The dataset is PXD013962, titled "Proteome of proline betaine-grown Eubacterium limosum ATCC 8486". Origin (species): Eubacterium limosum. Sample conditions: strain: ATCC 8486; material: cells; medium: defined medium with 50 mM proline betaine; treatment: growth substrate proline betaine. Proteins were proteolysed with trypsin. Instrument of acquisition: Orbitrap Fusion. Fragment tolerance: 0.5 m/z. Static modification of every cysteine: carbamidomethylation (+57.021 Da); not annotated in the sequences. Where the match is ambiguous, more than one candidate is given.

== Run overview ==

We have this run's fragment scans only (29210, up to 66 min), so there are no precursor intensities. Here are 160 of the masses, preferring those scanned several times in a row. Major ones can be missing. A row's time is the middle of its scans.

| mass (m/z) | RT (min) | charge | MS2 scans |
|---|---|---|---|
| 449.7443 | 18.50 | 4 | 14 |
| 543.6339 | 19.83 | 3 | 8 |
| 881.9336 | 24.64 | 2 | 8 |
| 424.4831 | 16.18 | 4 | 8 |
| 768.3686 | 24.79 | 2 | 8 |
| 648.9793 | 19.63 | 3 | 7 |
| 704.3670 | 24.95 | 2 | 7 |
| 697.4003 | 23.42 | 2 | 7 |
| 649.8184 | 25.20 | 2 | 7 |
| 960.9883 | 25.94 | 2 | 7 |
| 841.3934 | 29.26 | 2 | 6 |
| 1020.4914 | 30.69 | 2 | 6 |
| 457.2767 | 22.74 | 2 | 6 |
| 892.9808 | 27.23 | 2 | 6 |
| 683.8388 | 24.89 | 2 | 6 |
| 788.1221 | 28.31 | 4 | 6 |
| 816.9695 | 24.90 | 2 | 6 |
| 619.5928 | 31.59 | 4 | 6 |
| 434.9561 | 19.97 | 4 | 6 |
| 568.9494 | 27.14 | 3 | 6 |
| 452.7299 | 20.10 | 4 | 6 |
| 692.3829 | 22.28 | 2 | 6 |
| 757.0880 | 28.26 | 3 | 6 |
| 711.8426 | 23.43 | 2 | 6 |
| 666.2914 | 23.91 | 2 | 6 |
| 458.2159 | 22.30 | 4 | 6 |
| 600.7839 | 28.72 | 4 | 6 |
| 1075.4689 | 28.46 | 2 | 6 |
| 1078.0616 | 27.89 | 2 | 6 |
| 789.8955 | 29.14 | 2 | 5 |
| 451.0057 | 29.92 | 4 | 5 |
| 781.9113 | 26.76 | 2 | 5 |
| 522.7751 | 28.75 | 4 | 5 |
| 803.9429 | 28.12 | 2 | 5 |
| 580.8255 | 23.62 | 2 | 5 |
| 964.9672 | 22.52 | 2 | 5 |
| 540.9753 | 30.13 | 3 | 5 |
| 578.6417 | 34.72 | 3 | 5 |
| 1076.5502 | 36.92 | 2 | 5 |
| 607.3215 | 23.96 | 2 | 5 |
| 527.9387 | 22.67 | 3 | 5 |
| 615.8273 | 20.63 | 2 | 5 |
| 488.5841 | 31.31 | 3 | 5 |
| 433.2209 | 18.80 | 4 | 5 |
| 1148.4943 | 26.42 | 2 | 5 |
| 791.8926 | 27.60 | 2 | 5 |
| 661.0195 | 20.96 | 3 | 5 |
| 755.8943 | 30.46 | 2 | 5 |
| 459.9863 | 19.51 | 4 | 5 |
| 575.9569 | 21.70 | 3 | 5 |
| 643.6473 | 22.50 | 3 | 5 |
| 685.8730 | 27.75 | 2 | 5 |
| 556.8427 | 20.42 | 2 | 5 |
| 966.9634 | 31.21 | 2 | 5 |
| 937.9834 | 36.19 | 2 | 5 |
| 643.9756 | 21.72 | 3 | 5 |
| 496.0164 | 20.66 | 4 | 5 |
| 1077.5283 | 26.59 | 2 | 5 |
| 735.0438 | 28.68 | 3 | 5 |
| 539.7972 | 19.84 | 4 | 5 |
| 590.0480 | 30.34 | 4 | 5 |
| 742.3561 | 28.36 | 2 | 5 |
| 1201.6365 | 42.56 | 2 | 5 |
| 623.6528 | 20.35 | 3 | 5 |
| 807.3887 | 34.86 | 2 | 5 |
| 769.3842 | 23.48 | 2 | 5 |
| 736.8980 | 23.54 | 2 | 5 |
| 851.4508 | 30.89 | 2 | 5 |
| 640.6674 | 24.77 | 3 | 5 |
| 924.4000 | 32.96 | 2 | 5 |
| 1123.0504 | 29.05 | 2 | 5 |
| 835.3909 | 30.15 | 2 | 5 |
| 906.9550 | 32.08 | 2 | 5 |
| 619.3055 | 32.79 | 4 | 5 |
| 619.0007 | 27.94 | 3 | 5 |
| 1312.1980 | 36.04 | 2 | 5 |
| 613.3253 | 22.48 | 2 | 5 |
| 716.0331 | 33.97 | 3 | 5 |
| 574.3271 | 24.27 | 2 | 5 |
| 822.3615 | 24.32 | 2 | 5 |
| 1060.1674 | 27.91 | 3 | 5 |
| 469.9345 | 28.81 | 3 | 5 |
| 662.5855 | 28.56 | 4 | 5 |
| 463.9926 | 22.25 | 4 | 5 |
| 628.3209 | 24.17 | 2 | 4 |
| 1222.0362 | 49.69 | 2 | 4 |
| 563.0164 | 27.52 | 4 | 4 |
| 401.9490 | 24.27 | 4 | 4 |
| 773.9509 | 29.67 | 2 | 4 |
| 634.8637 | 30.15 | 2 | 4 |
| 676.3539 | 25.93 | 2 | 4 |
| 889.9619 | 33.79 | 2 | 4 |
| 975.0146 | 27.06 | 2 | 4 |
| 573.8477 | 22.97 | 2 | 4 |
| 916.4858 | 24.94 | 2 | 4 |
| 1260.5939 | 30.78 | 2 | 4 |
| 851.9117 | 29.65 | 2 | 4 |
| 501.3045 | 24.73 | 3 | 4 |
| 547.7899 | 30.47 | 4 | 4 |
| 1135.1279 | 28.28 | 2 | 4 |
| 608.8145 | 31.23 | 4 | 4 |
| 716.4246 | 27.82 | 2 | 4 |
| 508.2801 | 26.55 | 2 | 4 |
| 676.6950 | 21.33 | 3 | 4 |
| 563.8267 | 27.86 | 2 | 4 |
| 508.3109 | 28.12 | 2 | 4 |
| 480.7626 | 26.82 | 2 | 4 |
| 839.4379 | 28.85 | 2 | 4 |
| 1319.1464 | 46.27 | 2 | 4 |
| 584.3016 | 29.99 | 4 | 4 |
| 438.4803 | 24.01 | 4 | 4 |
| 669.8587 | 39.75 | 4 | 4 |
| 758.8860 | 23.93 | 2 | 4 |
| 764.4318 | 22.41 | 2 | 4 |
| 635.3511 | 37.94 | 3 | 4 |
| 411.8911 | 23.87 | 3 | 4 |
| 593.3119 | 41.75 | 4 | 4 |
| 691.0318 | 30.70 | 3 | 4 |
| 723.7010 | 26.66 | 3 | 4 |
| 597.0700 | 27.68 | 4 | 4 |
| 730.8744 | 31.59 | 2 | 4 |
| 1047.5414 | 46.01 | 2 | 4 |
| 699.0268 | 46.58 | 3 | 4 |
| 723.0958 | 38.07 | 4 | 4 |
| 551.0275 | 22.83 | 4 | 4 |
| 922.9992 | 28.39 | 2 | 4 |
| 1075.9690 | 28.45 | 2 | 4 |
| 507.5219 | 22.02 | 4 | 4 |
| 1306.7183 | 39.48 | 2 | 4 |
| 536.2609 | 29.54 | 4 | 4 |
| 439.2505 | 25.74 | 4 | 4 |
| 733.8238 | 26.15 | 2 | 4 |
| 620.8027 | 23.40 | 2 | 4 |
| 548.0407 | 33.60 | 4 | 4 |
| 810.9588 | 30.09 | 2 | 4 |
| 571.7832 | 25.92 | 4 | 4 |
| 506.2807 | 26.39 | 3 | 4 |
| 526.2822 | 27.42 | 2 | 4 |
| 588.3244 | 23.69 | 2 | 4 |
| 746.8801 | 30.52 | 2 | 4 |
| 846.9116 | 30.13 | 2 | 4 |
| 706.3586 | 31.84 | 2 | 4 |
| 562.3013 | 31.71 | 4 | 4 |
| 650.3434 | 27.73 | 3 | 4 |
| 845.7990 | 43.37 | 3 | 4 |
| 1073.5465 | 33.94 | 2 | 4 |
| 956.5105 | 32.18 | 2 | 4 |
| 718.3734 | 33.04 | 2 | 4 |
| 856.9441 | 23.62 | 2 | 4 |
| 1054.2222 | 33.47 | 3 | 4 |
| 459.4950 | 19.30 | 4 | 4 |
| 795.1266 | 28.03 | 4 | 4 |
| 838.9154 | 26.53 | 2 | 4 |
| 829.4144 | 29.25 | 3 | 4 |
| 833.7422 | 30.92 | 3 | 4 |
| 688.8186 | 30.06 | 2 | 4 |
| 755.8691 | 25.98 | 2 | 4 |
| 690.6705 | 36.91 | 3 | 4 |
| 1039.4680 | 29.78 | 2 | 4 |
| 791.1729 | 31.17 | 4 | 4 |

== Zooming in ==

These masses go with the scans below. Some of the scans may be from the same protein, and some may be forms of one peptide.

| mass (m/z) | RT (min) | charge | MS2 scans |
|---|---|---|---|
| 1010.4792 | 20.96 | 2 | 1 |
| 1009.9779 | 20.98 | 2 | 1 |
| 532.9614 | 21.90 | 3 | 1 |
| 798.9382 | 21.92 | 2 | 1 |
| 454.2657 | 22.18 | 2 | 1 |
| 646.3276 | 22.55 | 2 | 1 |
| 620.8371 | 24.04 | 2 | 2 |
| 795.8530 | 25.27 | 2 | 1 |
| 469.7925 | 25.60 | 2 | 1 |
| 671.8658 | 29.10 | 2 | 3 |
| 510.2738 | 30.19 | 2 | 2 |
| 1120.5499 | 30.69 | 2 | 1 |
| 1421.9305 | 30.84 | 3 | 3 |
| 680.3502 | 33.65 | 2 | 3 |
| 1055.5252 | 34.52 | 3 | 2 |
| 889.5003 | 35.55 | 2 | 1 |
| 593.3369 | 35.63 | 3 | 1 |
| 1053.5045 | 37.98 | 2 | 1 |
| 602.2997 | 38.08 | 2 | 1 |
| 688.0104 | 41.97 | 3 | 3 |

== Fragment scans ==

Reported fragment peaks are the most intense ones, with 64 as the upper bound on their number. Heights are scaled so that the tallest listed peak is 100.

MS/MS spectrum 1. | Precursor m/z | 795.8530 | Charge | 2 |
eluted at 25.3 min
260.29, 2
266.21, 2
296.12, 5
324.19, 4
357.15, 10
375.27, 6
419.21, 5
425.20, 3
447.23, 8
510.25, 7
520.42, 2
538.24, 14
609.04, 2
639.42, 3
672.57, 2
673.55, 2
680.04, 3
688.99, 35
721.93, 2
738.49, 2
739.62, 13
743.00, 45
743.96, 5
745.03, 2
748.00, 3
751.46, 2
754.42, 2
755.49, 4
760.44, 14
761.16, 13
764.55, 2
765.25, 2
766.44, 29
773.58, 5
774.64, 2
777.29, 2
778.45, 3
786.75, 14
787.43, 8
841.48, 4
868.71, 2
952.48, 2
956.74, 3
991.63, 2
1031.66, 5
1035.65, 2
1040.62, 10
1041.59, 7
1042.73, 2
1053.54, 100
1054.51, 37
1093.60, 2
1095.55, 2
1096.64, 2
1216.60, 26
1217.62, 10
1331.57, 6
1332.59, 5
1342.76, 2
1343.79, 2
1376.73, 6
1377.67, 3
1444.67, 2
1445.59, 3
What it could be:
1. ITCYPDSDTYDLK: very high
Source protein: DUF5067 domain-containing protein (B2M23_15485, A0AAC9QWE8)
Assigned peaks:
260.29,y2+
639.42,y5+
841.48,y7+
1053.54,y9+
1216.60,y10+
1376.73,y11+
688.99,y11++
739.62,y12++
538.24,b4+
952.48,b8+
1331.57,b11+
1444.67,b12+
357.15,b3-H2O+
510.25,a4+
786.75,p-H2O++
1054.51,y9+ isotope
1217.62,y10+ isotope
1332.59,b11+ isotope
1377.67,y11+ isotope

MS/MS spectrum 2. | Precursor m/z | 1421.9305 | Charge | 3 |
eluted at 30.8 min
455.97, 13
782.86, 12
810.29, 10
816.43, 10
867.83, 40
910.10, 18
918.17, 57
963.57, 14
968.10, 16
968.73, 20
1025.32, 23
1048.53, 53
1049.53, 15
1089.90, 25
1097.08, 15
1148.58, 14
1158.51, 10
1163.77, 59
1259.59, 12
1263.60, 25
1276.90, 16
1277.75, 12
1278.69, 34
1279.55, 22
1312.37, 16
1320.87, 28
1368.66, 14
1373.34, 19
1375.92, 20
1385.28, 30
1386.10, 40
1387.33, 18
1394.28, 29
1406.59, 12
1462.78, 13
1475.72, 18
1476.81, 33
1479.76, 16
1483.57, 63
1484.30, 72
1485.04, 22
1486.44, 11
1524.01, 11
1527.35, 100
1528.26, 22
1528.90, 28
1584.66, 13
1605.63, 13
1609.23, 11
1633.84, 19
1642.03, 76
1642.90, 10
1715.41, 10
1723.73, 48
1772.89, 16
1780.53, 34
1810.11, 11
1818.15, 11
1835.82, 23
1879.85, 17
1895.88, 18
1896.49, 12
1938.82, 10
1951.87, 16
What it could be: not identified

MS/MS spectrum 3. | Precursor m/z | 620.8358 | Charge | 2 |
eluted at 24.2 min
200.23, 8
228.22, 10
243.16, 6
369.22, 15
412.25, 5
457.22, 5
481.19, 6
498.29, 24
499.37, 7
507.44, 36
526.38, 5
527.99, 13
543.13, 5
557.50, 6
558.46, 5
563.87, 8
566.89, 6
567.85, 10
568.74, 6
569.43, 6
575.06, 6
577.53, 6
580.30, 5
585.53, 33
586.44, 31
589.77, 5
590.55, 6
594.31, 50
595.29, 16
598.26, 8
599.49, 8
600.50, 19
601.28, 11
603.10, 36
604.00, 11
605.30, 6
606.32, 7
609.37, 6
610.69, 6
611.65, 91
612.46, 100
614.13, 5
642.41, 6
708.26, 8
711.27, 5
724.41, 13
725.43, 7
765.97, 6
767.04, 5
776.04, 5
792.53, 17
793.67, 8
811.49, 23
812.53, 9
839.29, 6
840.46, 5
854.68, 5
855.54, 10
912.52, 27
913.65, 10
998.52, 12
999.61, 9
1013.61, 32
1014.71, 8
What it could be:
1. NLTTSLLEHGR: very high
Source protein: Large ribosomal subunit protein bL17 (rplQ, A0AAC9QT67)
Assigned peaks:
369.22,y3+
498.29,y4+
724.41,y6+
811.49,y7+
912.52,y8+
1013.61,y9+
507.44,y9++
563.87,y10++
228.22,b2+
481.19,y4-NH3+
594.31,y5-NH3+
412.25,b4-H2O+
855.54,b8-NH3+
200.23,a2+
611.65,p-H2O++
595.29,y5-NH3+ isotope
812.53,y7+ isotope
913.65,y8+ isotope
1014.71,y9+ isotope

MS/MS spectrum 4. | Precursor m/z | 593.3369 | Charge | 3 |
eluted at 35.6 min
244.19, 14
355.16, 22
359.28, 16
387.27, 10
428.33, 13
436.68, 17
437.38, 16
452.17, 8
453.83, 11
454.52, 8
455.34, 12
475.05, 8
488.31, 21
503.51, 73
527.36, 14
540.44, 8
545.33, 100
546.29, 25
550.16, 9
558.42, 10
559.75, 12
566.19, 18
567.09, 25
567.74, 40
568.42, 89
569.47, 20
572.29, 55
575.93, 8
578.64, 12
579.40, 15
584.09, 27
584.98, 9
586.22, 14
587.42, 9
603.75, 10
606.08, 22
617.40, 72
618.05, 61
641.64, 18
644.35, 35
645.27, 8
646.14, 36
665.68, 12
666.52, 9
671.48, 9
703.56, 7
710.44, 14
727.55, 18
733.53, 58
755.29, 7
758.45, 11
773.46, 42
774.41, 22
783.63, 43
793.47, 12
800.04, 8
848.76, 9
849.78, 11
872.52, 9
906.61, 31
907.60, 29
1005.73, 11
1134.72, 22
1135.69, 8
What it could be:
1. VILEIPAGLVEVGEDPK: very high
Source protein: NUDIX domain-containing protein (B2M23_19225, A0AAC9QXJ8)
Assigned peaks:
244.19,y2+
359.28,y3+
488.31,y4+
545.33,y5+
644.35,y6+
773.46,y7+
387.27,y7++
872.52,y8+
436.68,y8++
606.08,y12++
783.63,y15++
455.34,b4+
568.42,b5+
793.47,b8+
906.61,b9+
453.83,b9++
1005.73,b10+
503.51,b10++
1134.72,b11+
567.74,b11++
617.40,b12++
646.14,b13++
710.44,b14++
755.29,y7-H2O+
540.44,a5+
546.29,y5+ isotope
569.47,b5+ isotope
645.27,y6+ isotope
774.41,y7+ isotope
1135.69,b11+ isotope

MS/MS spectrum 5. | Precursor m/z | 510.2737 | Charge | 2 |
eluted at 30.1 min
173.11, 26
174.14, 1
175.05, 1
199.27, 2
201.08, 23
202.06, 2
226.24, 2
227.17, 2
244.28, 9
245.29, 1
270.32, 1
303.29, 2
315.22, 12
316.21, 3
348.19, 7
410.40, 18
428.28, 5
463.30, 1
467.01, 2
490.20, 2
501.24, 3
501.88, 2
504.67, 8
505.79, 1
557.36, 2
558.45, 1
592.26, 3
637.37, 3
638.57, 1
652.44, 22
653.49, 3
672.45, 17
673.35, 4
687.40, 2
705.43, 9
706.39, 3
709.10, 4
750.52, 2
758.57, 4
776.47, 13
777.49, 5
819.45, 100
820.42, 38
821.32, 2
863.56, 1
What it could be:
1. SLFDEIAPK: very high
Source protein: Large ribosomal subunit protein bL17 (rplQ, A0AAC9QT67)
Assigned peaks:
244.28,y2+
315.22,y3+
428.28,y4+
557.36,y5+
672.45,y6+
819.45,y7+
410.40,y7++
201.08,b2+
348.19,b3+
592.26,b5+
705.43,b6+
776.47,b7+
227.17,y2-NH3+
687.40,b6-H2O+
173.11,a2+
501.24,p-H2O++
673.35,y6+ isotope
706.39,b6+ isotope
777.49,b7+ isotope
820.42,y7+ isotope

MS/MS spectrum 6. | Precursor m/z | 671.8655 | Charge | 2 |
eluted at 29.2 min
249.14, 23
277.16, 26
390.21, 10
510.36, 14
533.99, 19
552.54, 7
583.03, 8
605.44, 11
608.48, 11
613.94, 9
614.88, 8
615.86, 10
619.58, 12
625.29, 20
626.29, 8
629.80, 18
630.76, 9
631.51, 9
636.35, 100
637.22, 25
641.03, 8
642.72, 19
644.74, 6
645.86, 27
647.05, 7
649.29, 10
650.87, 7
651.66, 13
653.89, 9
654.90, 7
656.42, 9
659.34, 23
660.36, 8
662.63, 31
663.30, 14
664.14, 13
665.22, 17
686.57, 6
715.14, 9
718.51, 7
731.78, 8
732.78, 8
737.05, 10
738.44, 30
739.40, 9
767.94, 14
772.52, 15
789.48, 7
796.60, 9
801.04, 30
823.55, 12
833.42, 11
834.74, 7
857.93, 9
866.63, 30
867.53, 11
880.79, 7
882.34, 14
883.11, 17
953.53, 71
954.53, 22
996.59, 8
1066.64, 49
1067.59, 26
What it could be:
1. LYISQIDYTVK: very high
Source protein: DUF5067 domain-containing protein (B2M23_15485, A0AAC9QWE8)
Assigned peaks:
510.36,y4+
625.29,y5+
738.44,y6+
866.63,y7+
953.53,y8+
1066.64,y9+
533.99,y9++
277.16,b2+
390.21,b3+
605.44,b5+
718.51,b6+
833.42,b7+
996.59,b8+
249.14,a2+
662.63,p-H2O++
626.29,y5+ isotope
739.40,y6+ isotope
867.53,y7+ isotope
954.53,y8+ isotope
1067.59,y9+ isotope

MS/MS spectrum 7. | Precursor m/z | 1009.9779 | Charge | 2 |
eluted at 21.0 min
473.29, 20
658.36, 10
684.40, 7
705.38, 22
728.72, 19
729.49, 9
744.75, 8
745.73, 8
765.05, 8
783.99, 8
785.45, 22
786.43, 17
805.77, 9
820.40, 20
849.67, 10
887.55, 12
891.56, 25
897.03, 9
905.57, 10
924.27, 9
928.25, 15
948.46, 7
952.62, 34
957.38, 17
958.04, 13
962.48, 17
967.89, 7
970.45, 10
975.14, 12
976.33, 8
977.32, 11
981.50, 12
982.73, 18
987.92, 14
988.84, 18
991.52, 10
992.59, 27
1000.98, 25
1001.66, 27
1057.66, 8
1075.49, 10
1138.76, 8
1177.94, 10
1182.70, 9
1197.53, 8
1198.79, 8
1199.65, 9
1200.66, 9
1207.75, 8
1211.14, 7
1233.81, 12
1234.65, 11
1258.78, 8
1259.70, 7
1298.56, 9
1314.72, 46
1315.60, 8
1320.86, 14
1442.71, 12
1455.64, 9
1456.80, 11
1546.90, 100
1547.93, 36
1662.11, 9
What it could be:
1. DKNDPESGTLAADQTETVK: very high
Source protein: Lectin like domain-containing protein (PTZ04_13110, A0ABT5US26)
Assigned peaks:
705.38,y6+
820.40,y7+
891.56,y8+
962.48,y9+
1075.49,y10+
1233.81,y12+
1320.86,y13+
1546.90,y15+
1662.11,y16+
952.62,y18++
473.29,b4+
1057.66,b10+
1199.65,b12+
1314.72,b13+
1442.71,b14+
1182.70,b12-NH3+
1000.98,p-H2O++
1234.65,y12+ isotope
1315.60,b13+ isotope
1547.93,y15+ isotope

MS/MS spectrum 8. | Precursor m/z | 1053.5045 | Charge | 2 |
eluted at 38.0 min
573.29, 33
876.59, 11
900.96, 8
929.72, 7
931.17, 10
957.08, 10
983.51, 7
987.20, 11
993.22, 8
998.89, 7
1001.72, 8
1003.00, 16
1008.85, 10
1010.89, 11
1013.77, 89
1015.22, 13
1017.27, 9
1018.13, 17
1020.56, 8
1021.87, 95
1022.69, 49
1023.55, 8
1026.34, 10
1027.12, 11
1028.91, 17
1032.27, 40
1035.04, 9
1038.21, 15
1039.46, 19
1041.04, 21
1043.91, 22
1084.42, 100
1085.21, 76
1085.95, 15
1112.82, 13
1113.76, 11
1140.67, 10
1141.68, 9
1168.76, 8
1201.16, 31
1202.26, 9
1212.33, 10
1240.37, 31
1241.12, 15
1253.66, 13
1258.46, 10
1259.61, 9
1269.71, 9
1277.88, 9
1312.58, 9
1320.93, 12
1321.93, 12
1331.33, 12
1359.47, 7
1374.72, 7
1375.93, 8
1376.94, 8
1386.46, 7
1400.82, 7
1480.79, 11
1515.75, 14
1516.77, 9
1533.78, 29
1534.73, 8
What it could be:
1. FDEGSGLFITYGFVPVDDK: high
Source protein: DUF5067 domain-containing protein (B2M23_15485, A0AAC9QWE8)
Assigned peaks:
573.29,y5+
876.59,y8+
1039.46,y9+
1140.67,y10+
1253.66,y11+
1400.82,y12+
1533.78,b14+
1269.71,b12-H2O+
1515.75,b14-H2O+
1516.77,b14-H2O+ isotope
1534.73,b14+ isotope

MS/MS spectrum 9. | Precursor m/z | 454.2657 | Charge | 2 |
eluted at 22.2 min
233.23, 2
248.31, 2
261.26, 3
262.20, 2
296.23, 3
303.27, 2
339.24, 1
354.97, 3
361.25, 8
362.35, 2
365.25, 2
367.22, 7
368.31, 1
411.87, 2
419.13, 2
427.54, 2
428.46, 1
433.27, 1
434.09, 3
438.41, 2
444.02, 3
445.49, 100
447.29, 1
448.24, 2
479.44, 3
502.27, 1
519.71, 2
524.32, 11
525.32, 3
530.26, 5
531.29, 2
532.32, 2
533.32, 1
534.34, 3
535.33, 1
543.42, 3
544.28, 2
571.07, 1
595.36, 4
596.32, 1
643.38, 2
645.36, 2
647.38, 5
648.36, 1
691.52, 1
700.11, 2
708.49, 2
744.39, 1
What it could be:
1. QALAYITK: very high
Source protein: Large ribosomal subunit protein bL17 (rplQ, A0AAC9QT67)
Assigned peaks:
248.31,y2+
361.25,y3+
524.32,y4+
595.36,y5+
708.49,y6+
296.23,b3-NH3+
367.22,b4-NH3+
530.26,b5-NH3+
445.49,p-H2O++
362.35,y3+ isotope
368.31,b4-NH3+ isotope
525.32,y4+ isotope
531.29,b5-NH3+ isotope
596.32,y5+ isotope

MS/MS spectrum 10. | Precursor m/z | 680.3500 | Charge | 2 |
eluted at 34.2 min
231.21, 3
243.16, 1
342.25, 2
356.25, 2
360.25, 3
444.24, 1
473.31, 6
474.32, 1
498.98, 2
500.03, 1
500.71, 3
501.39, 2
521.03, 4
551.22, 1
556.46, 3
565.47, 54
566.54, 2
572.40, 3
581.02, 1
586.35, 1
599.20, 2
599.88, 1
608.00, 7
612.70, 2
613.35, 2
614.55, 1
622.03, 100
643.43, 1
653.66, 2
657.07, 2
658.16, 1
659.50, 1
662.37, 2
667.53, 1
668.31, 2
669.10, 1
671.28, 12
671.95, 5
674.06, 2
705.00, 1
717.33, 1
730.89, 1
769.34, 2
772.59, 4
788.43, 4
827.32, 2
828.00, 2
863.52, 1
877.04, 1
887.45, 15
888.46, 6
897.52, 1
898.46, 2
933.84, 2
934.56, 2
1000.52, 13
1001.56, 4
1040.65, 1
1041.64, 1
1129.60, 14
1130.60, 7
What it could be:
1. RGDGAEMAVIELV: very high
Source protein: Large ribosomal subunit protein bL17 (rplQ, A0AAC9QT67)
Assigned peaks:
231.21,y2+
360.25,y3+
473.31,y4+
572.40,y5+
788.43,b8+
887.45,b9+
1000.52,b10+
1129.60,b11+
565.47,b11++
622.03,b12++
671.28,p-H2O++
474.32,y4+ isotope
888.46,b9+ isotope
1001.56,b10+ isotope
1130.60,b11+ isotope

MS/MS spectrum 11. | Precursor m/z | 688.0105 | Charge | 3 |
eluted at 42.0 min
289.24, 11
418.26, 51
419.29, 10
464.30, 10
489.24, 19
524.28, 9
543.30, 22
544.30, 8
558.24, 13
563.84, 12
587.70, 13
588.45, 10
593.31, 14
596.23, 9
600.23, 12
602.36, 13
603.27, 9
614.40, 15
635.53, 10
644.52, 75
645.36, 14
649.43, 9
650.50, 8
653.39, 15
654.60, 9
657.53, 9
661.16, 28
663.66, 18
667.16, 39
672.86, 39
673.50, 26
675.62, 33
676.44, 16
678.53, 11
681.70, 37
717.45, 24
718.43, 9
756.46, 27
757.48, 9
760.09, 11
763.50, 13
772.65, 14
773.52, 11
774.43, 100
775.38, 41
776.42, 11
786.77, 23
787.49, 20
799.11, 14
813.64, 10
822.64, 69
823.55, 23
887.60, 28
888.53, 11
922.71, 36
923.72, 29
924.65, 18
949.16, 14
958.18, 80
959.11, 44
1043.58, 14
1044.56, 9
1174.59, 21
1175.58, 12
What it could be:
1. TLNDVAAATADMLGDLAEAAK isolated at M+1: high
Source protein: Uncharacterized protein (B2M23_20060, A0AAC9QXQ8)
Assigned peaks:
289.24,y3+
418.26,y4+
489.24,y5+
602.36,y6+
717.45,y7+
774.43,y8+
887.60,y9+
653.39,y13++
760.09,y16++
543.30,b5+
614.40,b6+
756.46,b8+
1043.58,b11+
1174.59,b12+
644.52,b13++
672.86,b14++
822.64,b17++
922.71,b19++
958.18,b20++
635.53,b13-H2O++
949.16,b20-H2O++
681.70,p-H2O+++
419.29,y4+ isotope
544.30,b5+ isotope
718.43,y7+ isotope
757.48,b8+ isotope
775.38,y8+ isotope
888.53,y9+ isotope
1044.56,b11+ isotope
1175.58,b12+ isotope

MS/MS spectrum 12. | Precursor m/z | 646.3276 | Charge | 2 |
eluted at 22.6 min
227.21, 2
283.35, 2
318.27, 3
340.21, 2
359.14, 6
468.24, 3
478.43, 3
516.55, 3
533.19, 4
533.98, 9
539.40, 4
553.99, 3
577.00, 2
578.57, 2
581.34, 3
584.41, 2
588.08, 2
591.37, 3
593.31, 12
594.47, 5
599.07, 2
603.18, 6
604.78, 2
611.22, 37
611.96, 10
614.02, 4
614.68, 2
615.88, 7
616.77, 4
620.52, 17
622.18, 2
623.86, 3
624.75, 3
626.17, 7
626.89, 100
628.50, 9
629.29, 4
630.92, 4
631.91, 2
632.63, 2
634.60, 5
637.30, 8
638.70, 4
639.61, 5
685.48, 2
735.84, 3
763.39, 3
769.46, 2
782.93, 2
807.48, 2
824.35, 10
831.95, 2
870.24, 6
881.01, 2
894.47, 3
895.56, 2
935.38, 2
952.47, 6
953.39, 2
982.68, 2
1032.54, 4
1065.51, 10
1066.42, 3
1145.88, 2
What it could be:
1. IIIQCSVCGNK: very high
Source protein: Uncharacterized protein (B2M23_17895, A0AAC9W4M0)
Assigned peaks:
318.27,y3+
478.43,y4+
824.35,y7+
952.47,y8+
1065.51,y9+
340.21,b3+
628.50,b5+
611.22,b5-NH3+
637.30,p-H2O++
953.39,y8+ isotope
1066.42,y9+ isotope

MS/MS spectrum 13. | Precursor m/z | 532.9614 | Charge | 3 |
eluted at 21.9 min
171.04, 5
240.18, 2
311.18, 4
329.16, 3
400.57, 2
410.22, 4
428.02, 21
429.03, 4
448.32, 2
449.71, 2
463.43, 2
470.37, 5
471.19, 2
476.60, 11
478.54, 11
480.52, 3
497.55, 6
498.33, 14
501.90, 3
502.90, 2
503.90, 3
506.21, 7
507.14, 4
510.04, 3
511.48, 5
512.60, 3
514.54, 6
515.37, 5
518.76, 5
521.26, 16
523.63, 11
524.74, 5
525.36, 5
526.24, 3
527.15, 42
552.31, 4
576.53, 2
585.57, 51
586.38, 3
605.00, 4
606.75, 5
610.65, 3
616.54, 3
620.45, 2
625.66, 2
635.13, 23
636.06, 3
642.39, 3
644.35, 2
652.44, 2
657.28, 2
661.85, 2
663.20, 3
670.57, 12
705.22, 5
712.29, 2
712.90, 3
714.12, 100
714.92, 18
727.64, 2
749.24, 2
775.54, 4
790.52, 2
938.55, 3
What it could be:
1. AVSAVTITPGSTVHTR: very high
Source protein: Lectin like domain-containing protein (PTZ04_13110, A0ABT5US26)
Assigned peaks:
428.02,y8++
478.54,y9++
585.57,y11++
635.13,y12++
670.57,y13++
714.12,y14++
476.60,y14+++
171.04,b2+
329.16,b4+
642.39,b7+
311.18,b4-H2O+
410.22,b5-H2O+
527.15,p-H2O+++

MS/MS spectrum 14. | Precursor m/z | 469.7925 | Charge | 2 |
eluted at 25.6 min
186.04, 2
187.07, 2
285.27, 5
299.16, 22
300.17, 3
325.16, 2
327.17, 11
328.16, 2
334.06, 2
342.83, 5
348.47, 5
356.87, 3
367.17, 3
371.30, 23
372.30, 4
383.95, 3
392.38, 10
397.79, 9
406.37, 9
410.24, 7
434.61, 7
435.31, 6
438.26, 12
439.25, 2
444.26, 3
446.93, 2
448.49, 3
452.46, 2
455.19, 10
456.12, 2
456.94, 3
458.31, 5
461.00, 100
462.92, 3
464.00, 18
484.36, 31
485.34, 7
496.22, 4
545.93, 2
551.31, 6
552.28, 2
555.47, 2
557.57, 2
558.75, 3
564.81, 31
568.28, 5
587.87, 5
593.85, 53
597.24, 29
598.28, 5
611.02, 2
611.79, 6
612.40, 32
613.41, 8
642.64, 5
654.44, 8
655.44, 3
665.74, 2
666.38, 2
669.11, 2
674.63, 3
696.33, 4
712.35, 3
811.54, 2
What it could be:
1. QGVGILPVR: very high
Source protein: NUDIX domain-containing protein (B2M23_19225, A0AAC9QXJ8)
Assigned peaks:
371.30,y3+
484.36,y4+
597.24,y5+
299.16,y5++
654.44,y6+
186.04,b2+
285.27,b3+
455.19,b5+
568.28,b6+
325.16,b4-NH3+
438.26,b5-NH3+
551.31,b6-NH3+
461.00,p-H2O++
372.30,y3+ isotope
439.25,b5-NH3+ isotope
456.12,b5+ isotope
485.34,y4+ isotope
552.28,b6-NH3+ isotope
598.28,y5+ isotope
655.44,y6+ isotope

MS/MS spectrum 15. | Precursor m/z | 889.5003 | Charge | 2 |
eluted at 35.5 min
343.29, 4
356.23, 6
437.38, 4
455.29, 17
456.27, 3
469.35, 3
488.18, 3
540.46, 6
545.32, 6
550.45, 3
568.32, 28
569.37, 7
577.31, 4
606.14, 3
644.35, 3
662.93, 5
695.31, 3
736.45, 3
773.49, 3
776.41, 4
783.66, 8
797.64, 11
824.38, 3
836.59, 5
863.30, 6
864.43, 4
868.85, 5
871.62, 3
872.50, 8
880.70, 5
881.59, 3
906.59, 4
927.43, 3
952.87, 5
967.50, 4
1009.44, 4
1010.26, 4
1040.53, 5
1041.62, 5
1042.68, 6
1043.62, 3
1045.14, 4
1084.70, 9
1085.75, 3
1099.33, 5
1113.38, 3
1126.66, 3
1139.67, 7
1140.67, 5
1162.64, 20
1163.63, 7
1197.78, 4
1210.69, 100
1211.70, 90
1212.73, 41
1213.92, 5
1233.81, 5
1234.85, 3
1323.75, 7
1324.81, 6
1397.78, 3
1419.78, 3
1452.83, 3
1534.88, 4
Same neutral mass as scan 4, at another charge and at about the same time. Recurring here: that scan's b5+, b9+, y4+, y5+, y6+, y7+, y8+ and y15++.
What it could be:
1. VILEIPAGLVEVGEDPK: very high
Source protein: NUDIX domain-containing protein (B2M23_19225, A0AAC9QXJ8)
Assigned peaks:
488.18,y4+
545.32,y5+
644.35,y6+
773.49,y7+
872.50,y8+
1042.68,y10+
1210.69,y12+
1323.75,y13+
1452.83,y14+
783.66,y15++
455.29,b4+
568.32,b5+
736.45,b7+
906.59,b9+
1233.81,b12+
1419.78,b14+
1534.88,b15+
967.50,y9-H2O+
437.38,b4-H2O+
550.45,b5-H2O+
540.46,a5+
456.27,b4+ isotope
569.37,b5+ isotope
1043.62,y10+ isotope
1211.70,y12+ isotope
1234.85,b12+ isotope
1324.81,y13+ isotope

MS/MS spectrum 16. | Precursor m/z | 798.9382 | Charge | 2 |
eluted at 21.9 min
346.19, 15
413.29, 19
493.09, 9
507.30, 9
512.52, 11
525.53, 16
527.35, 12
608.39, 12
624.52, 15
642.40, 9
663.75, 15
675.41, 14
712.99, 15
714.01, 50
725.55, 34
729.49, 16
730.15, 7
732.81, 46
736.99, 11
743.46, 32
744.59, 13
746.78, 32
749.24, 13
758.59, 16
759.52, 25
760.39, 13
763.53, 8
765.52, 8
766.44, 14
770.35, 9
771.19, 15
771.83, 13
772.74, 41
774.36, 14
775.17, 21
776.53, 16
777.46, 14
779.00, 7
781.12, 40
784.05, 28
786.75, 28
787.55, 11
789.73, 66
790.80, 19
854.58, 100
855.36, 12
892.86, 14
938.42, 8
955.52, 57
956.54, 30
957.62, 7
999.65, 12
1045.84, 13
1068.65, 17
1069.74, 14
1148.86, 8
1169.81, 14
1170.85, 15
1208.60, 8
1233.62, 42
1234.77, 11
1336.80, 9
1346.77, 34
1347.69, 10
What it could be:
1. AVSAVTITPGSTVHTR: very high
Source protein: Lectin like domain-containing protein (PTZ04_13110, A0ABT5US26)
Assigned peaks:
413.29,y3+
854.58,y8+
955.52,y9+
1068.65,y10+
1169.81,y11+
714.01,y14++
763.53,y15++
642.40,b7+
743.46,b8+
938.42,y9-NH3+
624.52,b7-H2O+
725.55,b8-H2O+
789.73,p-H2O++
744.59,b8+ isotope
956.54,y9+ isotope
1069.74,y10+ isotope

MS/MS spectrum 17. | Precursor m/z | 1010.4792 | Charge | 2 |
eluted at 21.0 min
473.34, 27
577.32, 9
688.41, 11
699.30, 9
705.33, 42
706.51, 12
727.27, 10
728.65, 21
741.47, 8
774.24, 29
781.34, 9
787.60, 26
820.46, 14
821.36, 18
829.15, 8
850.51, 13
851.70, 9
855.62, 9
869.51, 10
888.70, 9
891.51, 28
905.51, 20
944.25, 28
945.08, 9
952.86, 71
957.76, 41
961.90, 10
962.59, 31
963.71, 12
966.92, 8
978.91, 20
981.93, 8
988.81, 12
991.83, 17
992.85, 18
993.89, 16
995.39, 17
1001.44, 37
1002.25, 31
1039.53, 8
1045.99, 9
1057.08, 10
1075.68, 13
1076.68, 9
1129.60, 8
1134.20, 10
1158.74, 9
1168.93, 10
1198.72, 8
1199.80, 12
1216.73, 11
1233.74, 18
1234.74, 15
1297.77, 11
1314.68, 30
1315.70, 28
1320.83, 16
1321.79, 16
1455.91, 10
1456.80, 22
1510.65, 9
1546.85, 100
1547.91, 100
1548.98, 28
What it could be:
1. DKNDPESGTLAADQTETVK isolated at M+1: very high
Source protein: Lectin like domain-containing protein (PTZ04_13110, A0ABT5US26)
Assigned peaks:
577.32,y5+
705.33,y6+
820.46,y7+
891.51,y8+
962.59,y9+
1075.68,y10+
1233.74,y12+
1320.83,y13+
1546.85,y15+
774.24,y15++
888.70,y17++
952.86,y18++
473.34,b4+
699.30,b6+
1314.68,b13+
688.41,y6-NH3+
1216.73,y12-NH3+
1039.53,b10-H2O+
1001.44,p-H2O++
706.51,y6+ isotope
963.71,y9+ isotope
1076.68,y10+ isotope
1234.74,y12+ isotope
1315.70,b13+ isotope
1321.79,y13+ isotope
1547.91,y15+ isotope

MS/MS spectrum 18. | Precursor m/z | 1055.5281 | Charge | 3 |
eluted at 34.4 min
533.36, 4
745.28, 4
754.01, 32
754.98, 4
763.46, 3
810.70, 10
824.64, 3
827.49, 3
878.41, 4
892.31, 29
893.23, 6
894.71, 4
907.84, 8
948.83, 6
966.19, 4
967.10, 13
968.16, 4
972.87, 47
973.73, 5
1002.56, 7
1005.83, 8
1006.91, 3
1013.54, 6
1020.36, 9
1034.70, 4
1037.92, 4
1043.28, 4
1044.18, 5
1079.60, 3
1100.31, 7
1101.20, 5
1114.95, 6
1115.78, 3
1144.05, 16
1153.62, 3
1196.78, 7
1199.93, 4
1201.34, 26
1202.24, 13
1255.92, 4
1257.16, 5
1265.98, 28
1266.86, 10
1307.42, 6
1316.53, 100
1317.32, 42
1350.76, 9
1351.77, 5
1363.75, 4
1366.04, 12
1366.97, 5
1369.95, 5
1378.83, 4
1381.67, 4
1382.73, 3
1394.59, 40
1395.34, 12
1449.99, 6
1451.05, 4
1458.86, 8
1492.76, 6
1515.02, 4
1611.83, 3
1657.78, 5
What it could be: none found

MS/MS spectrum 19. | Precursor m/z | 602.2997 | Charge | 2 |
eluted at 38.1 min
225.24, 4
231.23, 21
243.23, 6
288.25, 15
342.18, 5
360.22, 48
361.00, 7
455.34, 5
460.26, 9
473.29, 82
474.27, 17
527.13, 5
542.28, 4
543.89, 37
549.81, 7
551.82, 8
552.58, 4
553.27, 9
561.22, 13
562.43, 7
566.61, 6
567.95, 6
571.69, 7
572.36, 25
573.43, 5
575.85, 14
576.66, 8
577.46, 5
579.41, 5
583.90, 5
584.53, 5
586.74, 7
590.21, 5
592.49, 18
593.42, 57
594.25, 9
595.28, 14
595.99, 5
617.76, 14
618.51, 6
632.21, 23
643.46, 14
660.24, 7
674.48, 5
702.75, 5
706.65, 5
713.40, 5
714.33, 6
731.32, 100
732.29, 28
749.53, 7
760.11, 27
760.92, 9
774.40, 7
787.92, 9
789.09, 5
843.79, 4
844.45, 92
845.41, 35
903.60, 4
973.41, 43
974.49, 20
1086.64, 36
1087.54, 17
Against scan 10, this peptide measures about 156.10 Da lighter. Recurring here: that scan's y2+, y3+, y4+ and y5+. Moved by the same mass: scan 10's b8+ to 632.21 (b7+ here), b9+ to 731.32 (b8+ here), b10+ to 844.45 (b9+ here), b11+ to 973.41 (b10+ here).
What it could be:
1. GDGAEMAVIELV: very high
Source protein: Large ribosomal subunit protein bL17 (rplQ, A0AAC9QT67)
Assigned peaks:
231.23,y2+
360.22,y3+
473.29,y4+
572.36,y5+
643.46,y6+
774.40,y7+
903.60,y8+
561.22,b6+
632.21,b7+
731.32,b8+
844.45,b9+
973.41,b10+
1086.64,b11+
342.18,y3-H2O+
455.34,y4-H2O+
713.40,b8-H2O+
593.42,p-H2O++
474.27,y4+ isotope
573.43,y5+ isotope
732.29,b8+ isotope
845.41,b9+ isotope
1087.54,b11+ isotope

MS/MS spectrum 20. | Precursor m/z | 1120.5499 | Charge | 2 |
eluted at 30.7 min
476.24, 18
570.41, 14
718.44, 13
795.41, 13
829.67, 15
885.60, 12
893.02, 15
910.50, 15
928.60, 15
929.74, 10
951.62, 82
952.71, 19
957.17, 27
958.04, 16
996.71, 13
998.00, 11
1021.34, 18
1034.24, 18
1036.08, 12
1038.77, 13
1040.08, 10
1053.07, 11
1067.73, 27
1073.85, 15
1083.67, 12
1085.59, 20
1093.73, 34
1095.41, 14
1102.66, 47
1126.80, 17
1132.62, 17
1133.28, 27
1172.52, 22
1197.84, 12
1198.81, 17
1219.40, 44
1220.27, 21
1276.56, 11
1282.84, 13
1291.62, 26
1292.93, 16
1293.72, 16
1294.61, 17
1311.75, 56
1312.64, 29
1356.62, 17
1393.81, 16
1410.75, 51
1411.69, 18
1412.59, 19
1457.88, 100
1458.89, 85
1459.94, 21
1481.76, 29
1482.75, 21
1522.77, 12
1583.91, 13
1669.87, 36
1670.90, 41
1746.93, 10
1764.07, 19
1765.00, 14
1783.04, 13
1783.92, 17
What it could be:
1. NTQIISTAVN[Deamidated]NSDYEITDLK: low
2. NTQIISTAVNN[Deamidated]SDYEITDLK: low
Localization is not certain.
Source protein: DUF5067 domain-containing protein (B2M23_15485, A0AAC9QWE8)
Assigned peaks for the leading candidate:
476.24,y4+
718.44,y6+
996.71,y8+
1083.67,y9+
1197.84,y10+
1583.91,y14+
1670.90,y15+
1783.92,y16+
570.41,b5+
829.67,b8+
928.60,b9+
1522.77,b14+
1294.61,y11-H2O+
910.50,b9-H2O+
1746.93,b16-H2O+
929.74,b9+ isotope

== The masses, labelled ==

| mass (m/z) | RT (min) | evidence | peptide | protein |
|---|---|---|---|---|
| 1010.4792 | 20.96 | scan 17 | DKNDPESGTLAADQTETVK isolated at M+1 | Lectin like domain-containing protein (A0ABT5US26) |
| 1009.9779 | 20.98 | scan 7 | DKNDPESGTLAADQTETVK | Lectin like domain-containing protein (A0ABT5US26) |
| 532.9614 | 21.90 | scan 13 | AVSAVTITPGSTVHTR | Lectin like domain-containing protein (A0ABT5US26) |
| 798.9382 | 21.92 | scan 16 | AVSAVTITPGSTVHTR | Lectin like domain-containing protein (A0ABT5US26) |
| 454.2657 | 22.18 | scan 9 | QALAYITK | rplQ |
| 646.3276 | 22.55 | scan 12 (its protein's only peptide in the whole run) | IIIQCSVCGNK | Uncharacterized protein (A0AAC9W4M0) (rests on one peptide) |
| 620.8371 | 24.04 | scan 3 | NLTTSLLEHGR | rplQ |
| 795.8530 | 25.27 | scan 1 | ITCYPDSDTYDLK | DUF5067 domain-containing protein (A0AAC9QWE8) |
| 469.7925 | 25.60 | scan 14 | QGVGILPVR | NUDIX domain-containing protein (A0AAC9QXJ8) |
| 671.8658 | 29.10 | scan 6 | LYISQIDYTVK | DUF5067 domain-containing protein (A0AAC9QWE8) |
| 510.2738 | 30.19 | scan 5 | SLFDEIAPK | rplQ |
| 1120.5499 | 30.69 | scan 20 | NTQIISTAVN[Deamidated]NSDYEITDLK (site uncertain) | DUF5067 domain-containing protein (A0AAC9QWE8) |
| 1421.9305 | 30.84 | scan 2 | unlabelled | - |
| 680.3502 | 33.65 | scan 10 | RGDGAEMAVIELV | rplQ |
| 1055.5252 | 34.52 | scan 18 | unlabelled | - |
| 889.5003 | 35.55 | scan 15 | VILEIPAGLVEVGEDPK | NUDIX domain-containing protein (A0AAC9QXJ8) |
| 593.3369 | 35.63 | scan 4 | VILEIPAGLVEVGEDPK | NUDIX domain-containing protein (A0AAC9QXJ8) |
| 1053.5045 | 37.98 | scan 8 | FDEGSGLFITYGFVPVDDK | DUF5067 domain-containing protein (A0AAC9QWE8) |
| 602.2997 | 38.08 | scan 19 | GDGAEMAVIELV | rplQ |
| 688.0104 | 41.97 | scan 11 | TLNDVAAATADMLGDLAEAAK isolated at M+1 | Uncharacterized protein (A0AAC9QXQ8) |

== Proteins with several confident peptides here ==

- Scans 1, 6, 8 and 20: 4 peptides of DUF5067 domain-containing protein (B2M23_15485, A0AAC9QWE8). These scans cover residues 30-68, 111-121 and 129-141 of its 141 residues.
- Scans 3, 5, 9, 10 and 19: 5 peptides of Large ribosomal subunit protein bL17 (rplQ, A0AAC9QT67). These scans cover residues 20-30, 62-69, 75-83 and 101-113 of its 113 residues.
- Scans 4, 14 and 15: 2 peptides of NUDIX domain-containing protein (B2M23_19225, A0AAC9QXJ8). These scans cover residues 43-51 and 68-84 of its 175 residues.
- Scans 7, 13, 16 and 17: 2 peptides of Lectin like domain-containing protein (PTZ04_13110, A0ABT5US26). These scans cover residues 394-409 and 416-434 of its 618 residues.